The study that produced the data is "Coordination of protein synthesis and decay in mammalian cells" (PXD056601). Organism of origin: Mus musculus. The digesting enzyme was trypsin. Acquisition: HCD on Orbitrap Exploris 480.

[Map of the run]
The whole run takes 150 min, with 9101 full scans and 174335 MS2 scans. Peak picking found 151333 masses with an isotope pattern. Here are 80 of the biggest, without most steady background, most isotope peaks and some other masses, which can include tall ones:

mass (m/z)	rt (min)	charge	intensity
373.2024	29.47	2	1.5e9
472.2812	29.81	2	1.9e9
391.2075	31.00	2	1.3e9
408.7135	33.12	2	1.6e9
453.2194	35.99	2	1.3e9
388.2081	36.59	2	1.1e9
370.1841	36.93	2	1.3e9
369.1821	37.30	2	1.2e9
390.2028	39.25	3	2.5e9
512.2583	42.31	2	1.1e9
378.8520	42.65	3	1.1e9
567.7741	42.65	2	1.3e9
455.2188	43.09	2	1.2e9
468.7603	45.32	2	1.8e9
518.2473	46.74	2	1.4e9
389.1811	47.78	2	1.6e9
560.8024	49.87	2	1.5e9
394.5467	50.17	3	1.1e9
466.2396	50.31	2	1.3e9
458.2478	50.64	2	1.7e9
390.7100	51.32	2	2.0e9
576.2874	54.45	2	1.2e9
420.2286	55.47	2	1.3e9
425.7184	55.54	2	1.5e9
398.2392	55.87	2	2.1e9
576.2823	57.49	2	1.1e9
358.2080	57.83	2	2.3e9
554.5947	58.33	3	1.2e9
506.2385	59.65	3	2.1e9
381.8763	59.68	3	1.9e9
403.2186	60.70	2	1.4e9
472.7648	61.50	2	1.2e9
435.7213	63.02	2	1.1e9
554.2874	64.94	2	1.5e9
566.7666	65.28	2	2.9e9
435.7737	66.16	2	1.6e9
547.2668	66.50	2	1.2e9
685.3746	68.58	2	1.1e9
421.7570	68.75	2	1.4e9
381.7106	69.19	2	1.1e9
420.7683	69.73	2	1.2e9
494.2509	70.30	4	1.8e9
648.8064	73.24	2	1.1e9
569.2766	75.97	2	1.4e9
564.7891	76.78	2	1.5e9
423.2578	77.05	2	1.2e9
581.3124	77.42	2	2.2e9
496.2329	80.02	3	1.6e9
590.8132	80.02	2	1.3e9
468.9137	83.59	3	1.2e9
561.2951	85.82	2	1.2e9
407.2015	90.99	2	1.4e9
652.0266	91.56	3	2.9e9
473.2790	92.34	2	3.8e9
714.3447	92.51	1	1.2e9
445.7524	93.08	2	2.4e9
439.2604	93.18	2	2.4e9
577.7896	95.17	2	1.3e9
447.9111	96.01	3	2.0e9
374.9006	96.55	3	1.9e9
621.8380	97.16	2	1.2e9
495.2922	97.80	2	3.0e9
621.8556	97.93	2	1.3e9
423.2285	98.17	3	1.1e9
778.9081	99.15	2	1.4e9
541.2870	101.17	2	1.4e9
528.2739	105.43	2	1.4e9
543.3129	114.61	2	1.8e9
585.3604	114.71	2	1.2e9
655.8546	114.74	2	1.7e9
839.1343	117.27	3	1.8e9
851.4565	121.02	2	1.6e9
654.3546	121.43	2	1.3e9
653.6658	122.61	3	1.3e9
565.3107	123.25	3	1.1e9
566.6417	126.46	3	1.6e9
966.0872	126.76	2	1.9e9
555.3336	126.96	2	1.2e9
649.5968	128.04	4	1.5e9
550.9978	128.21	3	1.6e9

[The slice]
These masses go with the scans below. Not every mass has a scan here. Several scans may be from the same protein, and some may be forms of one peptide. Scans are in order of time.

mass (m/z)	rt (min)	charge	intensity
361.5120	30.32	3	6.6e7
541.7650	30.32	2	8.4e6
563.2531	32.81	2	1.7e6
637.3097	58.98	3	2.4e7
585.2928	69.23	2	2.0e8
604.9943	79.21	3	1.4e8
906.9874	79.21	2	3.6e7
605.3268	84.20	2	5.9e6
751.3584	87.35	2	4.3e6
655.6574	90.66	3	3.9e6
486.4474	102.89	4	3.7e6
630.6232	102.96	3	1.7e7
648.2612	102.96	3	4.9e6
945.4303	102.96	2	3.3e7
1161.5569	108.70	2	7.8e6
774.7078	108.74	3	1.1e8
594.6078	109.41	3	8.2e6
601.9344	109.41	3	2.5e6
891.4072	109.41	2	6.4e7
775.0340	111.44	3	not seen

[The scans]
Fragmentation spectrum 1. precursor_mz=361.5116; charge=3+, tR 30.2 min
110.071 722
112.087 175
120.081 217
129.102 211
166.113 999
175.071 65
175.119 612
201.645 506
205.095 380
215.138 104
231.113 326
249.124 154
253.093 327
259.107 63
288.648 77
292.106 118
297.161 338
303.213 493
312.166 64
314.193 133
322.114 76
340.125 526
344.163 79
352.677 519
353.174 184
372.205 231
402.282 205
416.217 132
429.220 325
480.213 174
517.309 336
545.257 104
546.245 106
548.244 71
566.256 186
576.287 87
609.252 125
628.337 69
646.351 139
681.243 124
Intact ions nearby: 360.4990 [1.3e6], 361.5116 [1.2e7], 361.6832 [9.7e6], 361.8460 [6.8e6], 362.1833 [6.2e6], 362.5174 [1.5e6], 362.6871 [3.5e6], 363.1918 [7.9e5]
ID: HDSPEDVKR (99%)
From: Stress-induced-phosphoprotein 1 (Stip1, Q60864)
What each peak is: 110.071 [imm. H]; 112.087 [imm. R-NH3]; 175.119 [y1]; 201.645 [y3 2+]; 253.093 [b2]; 303.213 [y2]; 322.114 [b3-H2O]; 340.125 [b3]; 372.205 [y6 2+]; 402.282 [y3]; 517.309 [y4]; 628.337 [y5-H2O]; 646.351 [y5]; 681.243 [b6]

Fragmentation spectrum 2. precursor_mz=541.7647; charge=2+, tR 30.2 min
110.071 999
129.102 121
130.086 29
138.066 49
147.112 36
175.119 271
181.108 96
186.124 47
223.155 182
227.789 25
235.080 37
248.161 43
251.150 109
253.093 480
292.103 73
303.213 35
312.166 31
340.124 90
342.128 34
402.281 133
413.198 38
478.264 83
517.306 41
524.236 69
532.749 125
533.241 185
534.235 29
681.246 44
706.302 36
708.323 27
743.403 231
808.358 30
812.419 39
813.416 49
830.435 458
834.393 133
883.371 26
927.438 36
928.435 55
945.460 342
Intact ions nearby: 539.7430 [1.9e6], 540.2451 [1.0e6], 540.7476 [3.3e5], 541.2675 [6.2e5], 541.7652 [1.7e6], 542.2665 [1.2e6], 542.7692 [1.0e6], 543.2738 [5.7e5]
Same neutral mass as scan 1, at another charge and at about the same time. Shared peaks include that scan's b2, b3, b6, y1, y2, y3 and y4.
ID: HDSPEDVKR (99%)
From: Stress-induced-phosphoprotein 1 (Stip1, Q60864)
What each peak is: 110.071 [imm. H]; 175.119 [y1]; 235.080 [b2-H2O]; 253.093 [b2]; 303.213 [y2]; 340.124 [b3]; 342.128 [internal PED]; 402.281 [y3]; 517.306 [y4]; 681.246 [b6]; 743.403 [y6]; 812.419 [y7-H2O]; 830.435 [y7]; 928.435 [y8-NH3]; 945.460 [y8]

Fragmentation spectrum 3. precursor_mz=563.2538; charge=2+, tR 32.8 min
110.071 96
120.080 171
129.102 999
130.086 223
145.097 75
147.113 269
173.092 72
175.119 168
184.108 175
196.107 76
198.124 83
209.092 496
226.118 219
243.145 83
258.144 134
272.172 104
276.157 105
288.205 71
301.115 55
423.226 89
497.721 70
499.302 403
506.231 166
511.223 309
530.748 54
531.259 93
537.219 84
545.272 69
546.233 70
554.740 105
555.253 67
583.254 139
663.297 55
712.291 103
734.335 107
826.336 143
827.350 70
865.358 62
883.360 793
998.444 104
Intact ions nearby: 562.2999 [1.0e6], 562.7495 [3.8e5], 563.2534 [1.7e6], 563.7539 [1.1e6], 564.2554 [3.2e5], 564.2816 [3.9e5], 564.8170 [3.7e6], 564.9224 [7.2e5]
ID: NKGNEC(cam)FQ(deam)K (99%)
From: Stress-induced-phosphoprotein 1 (Stip1, Q60864)
What each peak is: 120.080 [imm. F]; 129.102 [y1-H2O]; 130.086 [y1-NH3]; 147.113 [y1]; 226.118 [b2-NH3]; 243.145 [b2]; 258.144 [y2-H2O]; 272.172 [a3]; 276.157 [y2]; 301.115 [internal GNE]; 423.226 [y3]; 497.721 [y8-NH3 2+]; 506.231 [y8 2+]; 554.740 [p-NH3 2+]; 583.254 [y4]; 712.291 [y5]; 826.336 [y6]; 865.358 [y7-H2O]; 883.360 [y7]

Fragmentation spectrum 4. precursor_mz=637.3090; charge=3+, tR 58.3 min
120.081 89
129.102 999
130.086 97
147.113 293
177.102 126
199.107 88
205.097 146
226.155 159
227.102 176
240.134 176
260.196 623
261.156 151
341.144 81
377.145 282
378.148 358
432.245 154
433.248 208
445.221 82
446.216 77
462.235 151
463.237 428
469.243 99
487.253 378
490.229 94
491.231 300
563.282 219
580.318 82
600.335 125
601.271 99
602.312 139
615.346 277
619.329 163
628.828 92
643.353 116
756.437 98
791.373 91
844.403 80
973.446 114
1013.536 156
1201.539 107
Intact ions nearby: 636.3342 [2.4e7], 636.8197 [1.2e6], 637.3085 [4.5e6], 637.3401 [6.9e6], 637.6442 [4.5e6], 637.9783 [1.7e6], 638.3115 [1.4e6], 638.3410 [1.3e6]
ID: KEPKPEPMEEDLPENK (90%)
From: Stress-induced-phosphoprotein 1 (Stip1, Q60864)
What each peak is: 129.102 [y1-H2O]; 130.086 [y1-NH3]; 147.113 [y1]; 240.134 [b2-H2O]; 261.156 [y2]; 341.144 [internal PEN]; 469.243 [b8 2+]; 487.253 [y4]; 600.335 [y5]; 601.271 [y10 2+]; 844.403 [y7]; 973.446 [y8]; 1201.539 [y10]

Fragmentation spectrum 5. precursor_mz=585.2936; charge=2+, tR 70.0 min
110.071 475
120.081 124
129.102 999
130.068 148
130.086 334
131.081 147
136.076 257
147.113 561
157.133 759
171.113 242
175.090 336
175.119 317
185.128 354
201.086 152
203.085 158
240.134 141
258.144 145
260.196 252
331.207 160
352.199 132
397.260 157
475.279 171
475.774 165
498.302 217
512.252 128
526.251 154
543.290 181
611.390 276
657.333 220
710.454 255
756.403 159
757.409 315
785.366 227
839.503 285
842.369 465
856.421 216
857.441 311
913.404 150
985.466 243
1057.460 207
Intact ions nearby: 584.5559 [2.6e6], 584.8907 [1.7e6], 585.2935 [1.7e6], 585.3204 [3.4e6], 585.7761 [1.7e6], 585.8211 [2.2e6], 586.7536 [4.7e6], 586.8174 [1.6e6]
ID: ALEAMKDYTK (75%) / something unlisted (25%)
From: Stress-induced-phosphoprotein 1 (Stip1, Q60864), if the peptide is right
What each peak is: 129.102 [y1-H2O]; 130.086 [y1-NH3]; 136.076 [imm. Y]; 147.113 [y1]; 157.133 [a2]; 185.128 [b2]; 526.251 [y4]; 856.421 [y7]; 985.466 [y8]

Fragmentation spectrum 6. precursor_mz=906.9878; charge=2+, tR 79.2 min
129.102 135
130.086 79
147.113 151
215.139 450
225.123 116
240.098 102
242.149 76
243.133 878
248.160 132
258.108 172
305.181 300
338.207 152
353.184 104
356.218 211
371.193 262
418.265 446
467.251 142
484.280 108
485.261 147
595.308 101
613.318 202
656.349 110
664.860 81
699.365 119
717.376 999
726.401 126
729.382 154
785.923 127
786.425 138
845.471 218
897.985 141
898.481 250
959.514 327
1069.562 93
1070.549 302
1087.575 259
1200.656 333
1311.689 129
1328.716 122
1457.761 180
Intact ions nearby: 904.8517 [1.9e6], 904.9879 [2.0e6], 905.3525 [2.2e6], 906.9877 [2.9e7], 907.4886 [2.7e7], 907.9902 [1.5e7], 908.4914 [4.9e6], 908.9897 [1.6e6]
ID: ELIEQLQNKPSDLGTK (99%)
From: Stress-induced-phosphoprotein 1 (Stip1, Q60864)
What each peak is: 129.102 [y1-H2O]; 130.086 [y1-NH3]; 147.113 [y1]; 215.139 [a2]; 225.123 [b2-H2O]; 240.098 [internal EQ-H2O]; 242.149 [internal QL]; 243.133 [b2]; 248.160 [y2]; 258.108 [internal EQ]; 305.181 [y3]; 338.207 [b3-H2O]; 353.184 [internal IEQ-H2O]; 356.218 [b3]; 371.193 [internal IEQ]; 418.265 [y4]; 467.251 [b4-H2O]; 484.280 [internal LIEQ]; 485.261 [b4]; 595.308 [b5-H2O]; 613.318 [b5]; 656.349 [y12-NH3 2+]; 664.860 [y12 2+]; 699.365 [y7-H2O]; 717.376 [y7]; 726.401 [b6]; 729.382 [y13 2+]; 785.923 [y14 2+]; 786.425 [y14 2+ iso1]; 845.471 [y8]; 897.985 [p-H2O 2+]; 898.481 [p-NH3 2+]; 959.514 [y9]; 1069.562 [y10-H2O]; 1070.549 [y10-NH3]; 1087.575 [y10]; 1200.656 [y11]; 1311.689 [y12-NH3]; 1328.716 [y12]; 1457.761 [y13]

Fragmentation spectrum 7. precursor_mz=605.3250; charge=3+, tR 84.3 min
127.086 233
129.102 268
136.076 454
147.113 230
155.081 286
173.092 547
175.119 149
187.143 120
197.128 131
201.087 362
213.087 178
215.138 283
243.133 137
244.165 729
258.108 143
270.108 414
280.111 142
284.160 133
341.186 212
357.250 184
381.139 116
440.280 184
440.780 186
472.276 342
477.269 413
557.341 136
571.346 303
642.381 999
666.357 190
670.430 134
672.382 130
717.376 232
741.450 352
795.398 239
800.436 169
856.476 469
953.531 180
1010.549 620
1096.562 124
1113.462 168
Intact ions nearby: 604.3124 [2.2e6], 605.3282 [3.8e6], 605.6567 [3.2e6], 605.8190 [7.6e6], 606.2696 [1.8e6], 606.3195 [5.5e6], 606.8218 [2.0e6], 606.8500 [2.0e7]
ID: ELIEQLQNKPSDLGTK at M+1 (25%) / ELIEQ(deam)LQNKPSDLGTK (10%) / ELIEQLQ(deam)NKPSDLGTK (10%) / ELIEQLQN(deam)KPSDLGTK (5%) / something unlisted (50%)
From: Stress-induced-phosphoprotein 1 (Stip1, Q60864), if the peptide is right
What each peak is, taking the likeliest candidate: 129.102 [y1-H2O]; 147.113 [y1]; 215.138 [a2]; 243.133 [b2]; 717.376 [y7]

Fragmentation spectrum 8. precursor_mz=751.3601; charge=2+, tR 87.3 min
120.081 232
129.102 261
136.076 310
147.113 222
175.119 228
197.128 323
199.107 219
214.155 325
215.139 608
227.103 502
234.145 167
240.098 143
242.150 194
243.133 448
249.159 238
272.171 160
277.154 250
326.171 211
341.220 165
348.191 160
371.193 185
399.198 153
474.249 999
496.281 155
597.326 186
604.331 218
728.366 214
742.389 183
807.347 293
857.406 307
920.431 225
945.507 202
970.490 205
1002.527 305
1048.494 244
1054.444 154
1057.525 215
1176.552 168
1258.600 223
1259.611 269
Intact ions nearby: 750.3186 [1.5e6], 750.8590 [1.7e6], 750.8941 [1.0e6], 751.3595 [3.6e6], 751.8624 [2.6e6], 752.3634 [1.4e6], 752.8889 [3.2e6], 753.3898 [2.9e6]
ID: PEVQQIMSDPAMR (99%)
From: Stress-induced-phosphoprotein 1 (Stip1, Q60864)
What each peak is: 175.119 [y1]; 199.107 [a2]; 227.103 [b2]; 326.171 [b3]; 474.249 [y4]; 807.347 [y7]; 920.431 [y8]; 1048.494 [y9]; 1176.552 [y10]; 1258.600 [y11-NH3]; 1259.611 [y11-NH3 iso1]

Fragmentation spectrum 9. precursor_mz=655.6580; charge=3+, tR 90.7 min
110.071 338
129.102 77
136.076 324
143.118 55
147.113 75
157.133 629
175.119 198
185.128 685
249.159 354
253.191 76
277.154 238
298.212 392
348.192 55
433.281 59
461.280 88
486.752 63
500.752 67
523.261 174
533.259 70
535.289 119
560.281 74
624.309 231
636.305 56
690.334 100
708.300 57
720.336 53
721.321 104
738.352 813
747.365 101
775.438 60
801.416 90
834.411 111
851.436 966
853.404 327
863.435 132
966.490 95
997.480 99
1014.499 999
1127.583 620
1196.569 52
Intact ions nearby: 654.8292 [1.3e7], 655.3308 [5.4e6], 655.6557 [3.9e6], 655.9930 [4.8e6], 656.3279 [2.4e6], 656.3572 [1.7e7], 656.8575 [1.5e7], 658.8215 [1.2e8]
ID: PTNMTYITNQAAVHFEK (50%) / something unlisted (50%)
From: Stress-induced-phosphoprotein 1 (Stip1, Q60864), if the peptide is right
What each peak is: 110.071 [imm. H]; 129.102 [y1-H2O]; 136.076 [imm. Y]; 147.113 [y1]; 560.281 [y4]; 708.300 [b6]; 801.416 [y7]

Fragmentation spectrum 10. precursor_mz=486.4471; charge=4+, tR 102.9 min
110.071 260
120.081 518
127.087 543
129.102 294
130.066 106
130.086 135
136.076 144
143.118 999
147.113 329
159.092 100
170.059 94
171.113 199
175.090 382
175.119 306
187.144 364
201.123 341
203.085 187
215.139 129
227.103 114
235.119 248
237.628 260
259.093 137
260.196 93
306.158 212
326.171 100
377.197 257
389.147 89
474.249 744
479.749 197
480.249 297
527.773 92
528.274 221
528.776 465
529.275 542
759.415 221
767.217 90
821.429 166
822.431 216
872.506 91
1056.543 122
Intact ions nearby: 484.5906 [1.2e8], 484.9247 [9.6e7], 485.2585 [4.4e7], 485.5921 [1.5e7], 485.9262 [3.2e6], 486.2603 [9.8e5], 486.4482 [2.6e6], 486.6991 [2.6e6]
ID: AMADPEVQQIMSDPAMR with an iron(III) ion in place of three protons (+52.911 Da) (unlocalised) (40%) / something unlisted (60%)
From: Stress-induced-phosphoprotein 1 (Stip1, Q60864), if the peptide is right
What each peak is: 175.090 [a2]; 175.119 [y1]; 203.085 [b2]; 237.628 [y4 2+]; 306.158 [y2]; 377.197 [y3]; 389.147 [b4]; 474.249 [y4]; 767.217 [b7]

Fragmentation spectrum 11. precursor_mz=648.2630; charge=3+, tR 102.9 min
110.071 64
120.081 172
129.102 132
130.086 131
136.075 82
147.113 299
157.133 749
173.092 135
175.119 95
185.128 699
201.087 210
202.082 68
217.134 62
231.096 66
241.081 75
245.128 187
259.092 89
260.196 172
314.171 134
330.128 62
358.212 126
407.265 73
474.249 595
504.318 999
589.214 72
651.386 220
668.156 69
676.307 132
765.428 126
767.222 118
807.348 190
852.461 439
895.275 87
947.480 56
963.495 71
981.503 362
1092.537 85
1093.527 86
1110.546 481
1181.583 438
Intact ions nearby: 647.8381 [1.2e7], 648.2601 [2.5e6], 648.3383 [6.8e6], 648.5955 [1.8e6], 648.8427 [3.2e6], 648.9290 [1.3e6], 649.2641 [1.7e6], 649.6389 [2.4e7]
ID: AMADPEVQQIMSDPAMR with an iron(III) ion in place of three protons (+52.911 Da); the site is not settled (40%) / something unlisted (60%)
From: Stress-induced-phosphoprotein 1 (Stip1, Q60864), if the peptide is right
What each peak is: 175.119 [y1]; 474.249 [y4]; 668.156 [b6]; 676.307 [y6]; 767.222 [b7]; 807.348 [y7]; 895.275 [b8]

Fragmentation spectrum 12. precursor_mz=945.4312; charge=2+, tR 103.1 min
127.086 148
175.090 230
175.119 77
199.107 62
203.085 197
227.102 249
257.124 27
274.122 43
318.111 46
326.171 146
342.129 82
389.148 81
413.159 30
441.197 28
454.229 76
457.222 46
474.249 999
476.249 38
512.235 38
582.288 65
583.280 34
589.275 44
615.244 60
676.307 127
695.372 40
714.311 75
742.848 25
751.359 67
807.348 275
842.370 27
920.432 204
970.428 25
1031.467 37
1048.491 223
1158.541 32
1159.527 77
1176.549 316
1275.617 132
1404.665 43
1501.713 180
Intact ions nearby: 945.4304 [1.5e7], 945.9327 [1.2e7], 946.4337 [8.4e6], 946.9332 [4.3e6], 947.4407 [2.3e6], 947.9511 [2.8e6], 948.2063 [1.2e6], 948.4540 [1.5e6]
Against scan 8, the neutral mass is about 388.14 Da heavier. Recurring here: scan 8's y1, y4, y7, y8, y9 and y10. Shifted by that mass: scan 8's b2 to 615.244 (b6 here), b3 to 714.311 (b7 here).
ID: AMADPEVQQIMSDPAMR (99%)
From: Stress-induced-phosphoprotein 1 (Stip1, Q60864)
What each peak is: 175.090 [a2]; 175.119 [y1]; 199.107 [internal PE-CO]; 203.085 [b2]; 227.102 [internal PE]; 257.124 [internal QQ]; 274.122 [b3]; 318.111 [internal MAD]; 326.171 [internal PEV]; 342.129 [internal DPE]; 389.148 [b4]; 441.197 [internal DPEV]; 454.229 [internal PEVQ]; 457.222 [y4-NH3]; 474.249 [y4]; 582.288 [internal PEVQQ]; 589.275 [y5]; 615.244 [b6]; 676.307 [y6]; 695.372 [internal PEVQQI]; 714.311 [b7]; 742.848 [y13-NH3 2+]; 751.359 [y13 2+]; 807.348 [y7]; 842.370 [b8]; 920.432 [y8]; 970.428 [b9]; 1031.467 [y9-NH3]; 1048.491 [y9]; 1158.541 [y10-H2O]; 1159.527 [y10-NH3]; 1176.549 [y10]; 1275.617 [y11]; 1404.665 [y12]; 1501.713 [y13]

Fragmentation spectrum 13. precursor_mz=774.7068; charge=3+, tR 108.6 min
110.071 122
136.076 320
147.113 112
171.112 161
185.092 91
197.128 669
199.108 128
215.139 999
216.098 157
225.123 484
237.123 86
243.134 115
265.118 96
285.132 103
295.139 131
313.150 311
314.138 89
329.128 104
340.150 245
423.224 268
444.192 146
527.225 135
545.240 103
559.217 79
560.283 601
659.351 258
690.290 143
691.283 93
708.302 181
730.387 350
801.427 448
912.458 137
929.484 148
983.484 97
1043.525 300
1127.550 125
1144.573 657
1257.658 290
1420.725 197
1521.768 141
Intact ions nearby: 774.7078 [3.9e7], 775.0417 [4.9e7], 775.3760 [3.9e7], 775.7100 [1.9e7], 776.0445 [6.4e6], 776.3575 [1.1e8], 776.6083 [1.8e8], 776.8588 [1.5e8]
ID: ELDPTNMTYITNQAAVHFEK (99%)
From: Stress-induced-phosphoprotein 1 (Stip1, Q60864)
What each peak is: 110.071 [imm. H]; 136.076 [imm. Y]; 147.113 [y1]; 171.112 [internal AV]; 199.108 [internal PT]; 215.139 [a2]; 216.098 [internal TN]; 225.123 [b2-H2O]; 237.123 [internal TY-CO]; 243.134 [b2]; 265.118 [internal TY]; 285.132 [internal HF]; 295.139 [internal PTN-H2O]; 313.150 [internal PTN]; 340.150 [b3-H2O]; 423.224 [y3]; 444.192 [internal PTNM]; 545.240 [internal PTNMT]; 560.283 [y4]; 659.351 [y5]; 708.302 [internal PTNMTY]; 730.387 [y6]; 801.427 [y7]; 912.458 [y8-NH3]; 929.484 [y8]; 1043.525 [y9]; 1127.550 [y10-NH3]; 1144.573 [y10]; 1257.658 [y11]; 1420.725 [y12]; 1521.768 [y13]

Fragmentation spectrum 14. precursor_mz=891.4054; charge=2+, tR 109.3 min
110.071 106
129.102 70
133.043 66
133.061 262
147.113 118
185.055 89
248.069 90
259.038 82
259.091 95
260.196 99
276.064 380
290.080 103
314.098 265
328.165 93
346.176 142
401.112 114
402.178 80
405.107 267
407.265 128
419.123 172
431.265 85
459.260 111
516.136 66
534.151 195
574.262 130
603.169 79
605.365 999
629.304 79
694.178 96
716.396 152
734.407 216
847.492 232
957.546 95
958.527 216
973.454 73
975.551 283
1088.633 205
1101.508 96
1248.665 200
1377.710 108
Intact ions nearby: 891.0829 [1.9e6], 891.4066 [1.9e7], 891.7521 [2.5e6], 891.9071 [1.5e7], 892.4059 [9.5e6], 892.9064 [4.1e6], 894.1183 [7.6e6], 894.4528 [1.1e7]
ID: DC(cam)EEC(cam)IQLEPTFIK (99%)
From: Stress-induced-phosphoprotein 1 (Stip1, Q60864)
What each peak is: 129.102 [y1-H2O]; 133.043 [imm. C(cam)]; 147.113 [y1]; 248.069 [a2]; 259.091 [internal EE]; 260.196 [y2]; 276.064 [b2]; 290.080 [internal C(cam)E]; 328.165 [internal PTF-H2O]; 346.176 [internal PTF]; 401.112 [internal C(cam)EE-H2O]; 402.178 [internal C(cam)IQ]; 405.107 [b3]; 407.265 [y3]; 419.123 [internal C(cam)EE]; 459.260 [internal PTFI]; 516.136 [b4-H2O]; 534.151 [b4]; 605.365 [y5]; 694.178 [b5]; 716.396 [y6-H2O]; 734.407 [y6]; 847.492 [y7]; 957.546 [y8-H2O]; 958.527 [y8-NH3]; 975.551 [y8]; 1088.633 [y9]; 1248.665 [y10]; 1377.710 [y11]

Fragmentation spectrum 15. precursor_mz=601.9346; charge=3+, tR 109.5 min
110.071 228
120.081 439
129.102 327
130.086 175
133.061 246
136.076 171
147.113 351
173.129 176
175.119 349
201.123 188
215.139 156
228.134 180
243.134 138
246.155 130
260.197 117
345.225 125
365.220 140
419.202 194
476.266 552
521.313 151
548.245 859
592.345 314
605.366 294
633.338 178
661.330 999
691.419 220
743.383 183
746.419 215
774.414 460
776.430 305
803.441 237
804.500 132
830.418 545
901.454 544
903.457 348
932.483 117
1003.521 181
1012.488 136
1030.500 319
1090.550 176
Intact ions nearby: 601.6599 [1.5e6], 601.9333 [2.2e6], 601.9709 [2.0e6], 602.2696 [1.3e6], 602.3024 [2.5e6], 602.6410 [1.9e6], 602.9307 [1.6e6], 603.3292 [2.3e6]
ID: DC(cam)EEC(cam)IQLEPTFIK with a sodium ion in place of a proton (+21.982 Da); the site is not settled (40%) / something unlisted (60%)
From: Stress-induced-phosphoprotein 1 (Stip1, Q60864), if the peptide is right
What each peak is: 120.081 [imm. F]; 129.102 [y1-H2O]; 130.086 [y1-NH3]; 147.113 [y1]; 260.197 [y2]; 605.366 [y5]

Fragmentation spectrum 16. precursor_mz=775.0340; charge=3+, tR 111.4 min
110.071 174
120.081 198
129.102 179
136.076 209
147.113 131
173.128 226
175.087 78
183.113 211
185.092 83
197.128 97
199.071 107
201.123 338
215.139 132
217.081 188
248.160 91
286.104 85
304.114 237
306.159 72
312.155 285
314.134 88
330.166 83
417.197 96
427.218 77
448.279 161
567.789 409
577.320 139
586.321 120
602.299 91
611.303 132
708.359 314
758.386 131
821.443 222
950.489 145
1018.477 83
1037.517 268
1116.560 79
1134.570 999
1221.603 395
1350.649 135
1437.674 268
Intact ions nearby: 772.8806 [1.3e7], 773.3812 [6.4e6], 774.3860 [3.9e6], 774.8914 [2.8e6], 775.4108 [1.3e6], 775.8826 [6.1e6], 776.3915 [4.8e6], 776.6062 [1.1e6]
ID: ELDPTN(deam)MTYITNQAAVHFEK (10%) / ELDPTNMTYITN(deam)QAAVHFEK (10%) / ELDPTNMTYITNQ(deam)AAVHFEK (5%) / something unlisted (75%)
From: Stress-induced-phosphoprotein 1 (Stip1, Q60864), if the peptide is right
What each peak is, taking the likeliest candidate: 110.071 [imm. H]; 120.081 [imm. F]; 129.102 [y1-H2O]; 136.076 [imm. Y]; 147.113 [y1]; 215.139 [a2]; 330.166 [a3]

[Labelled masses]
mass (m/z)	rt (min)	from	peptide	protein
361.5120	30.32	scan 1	HDSPEDVKR	Stip1
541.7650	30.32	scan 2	HDSPEDVKR	Stip1
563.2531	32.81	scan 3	NKGNEC(cam)FQ(deam)K	Stip1
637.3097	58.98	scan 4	KEPKPEPMEEDLPENK	Stip1
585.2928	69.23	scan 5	ALEAMKDYTK (uncertain)	Stip1, if the peptide is right
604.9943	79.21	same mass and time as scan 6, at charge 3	ELIEQLQNKPSDLGTK	Stip1
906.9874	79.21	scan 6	ELIEQLQNKPSDLGTK	Stip1
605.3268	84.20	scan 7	ELIEQLQNKPSDLGTK at M+1 (only a guess)	Stip1, if the peptide is right
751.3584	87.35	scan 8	PEVQQIMSDPAMR	Stip1
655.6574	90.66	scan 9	PTNMTYITNQAAVHFEK (uncertain)	Stip1, if the peptide is right
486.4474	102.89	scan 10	AMADPEVQQIMSDPAMR and an iron(III) ion in place of three protons (+52.911 Da), position not fixed by the fragments (only a guess)	Stip1, if the peptide is right
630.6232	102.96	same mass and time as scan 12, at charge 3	AMADPEVQQIMSDPAMR	Stip1
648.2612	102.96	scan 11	AMADPEVQQIMSDPAMR plus an iron(III) ion in place of three protons (+52.911 Da), site not determined (only a guess)	Stip1, if the peptide is right
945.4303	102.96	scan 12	AMADPEVQQIMSDPAMR	Stip1
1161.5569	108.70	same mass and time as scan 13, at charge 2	ELDPTNMTYITNQAAVHFEK	Stip1
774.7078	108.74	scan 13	ELDPTNMTYITNQAAVHFEK	Stip1
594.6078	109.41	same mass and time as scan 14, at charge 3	DC(cam)EEC(cam)IQLEPTFIK	Stip1
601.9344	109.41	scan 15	DC(cam)EEC(cam)IQLEPTFIK plus a sodium ion in place of a proton (+21.982 Da), site not determined (only a guess)	Stip1, if the peptide is right
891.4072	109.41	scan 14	DC(cam)EEC(cam)IQLEPTFIK	Stip1
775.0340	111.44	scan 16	ELDPTN(deam)MTYITNQAAVHFEK (only a guess)	Stip1, if the peptide is right

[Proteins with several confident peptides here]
- Scans 1, 2, 3, 4, 6, 8, 12, 13 and 14: 8 peptides of Stress-induced-phosphoprotein 1 (Stip1, Q60864). These scans cover residues 154-169, 207-222, 253-272, 365-373, 416-429, 479-487 and 489-505 of its 543 residues. Scans 5, 7, 9, 10, 11, 15 and 16 may belong here too.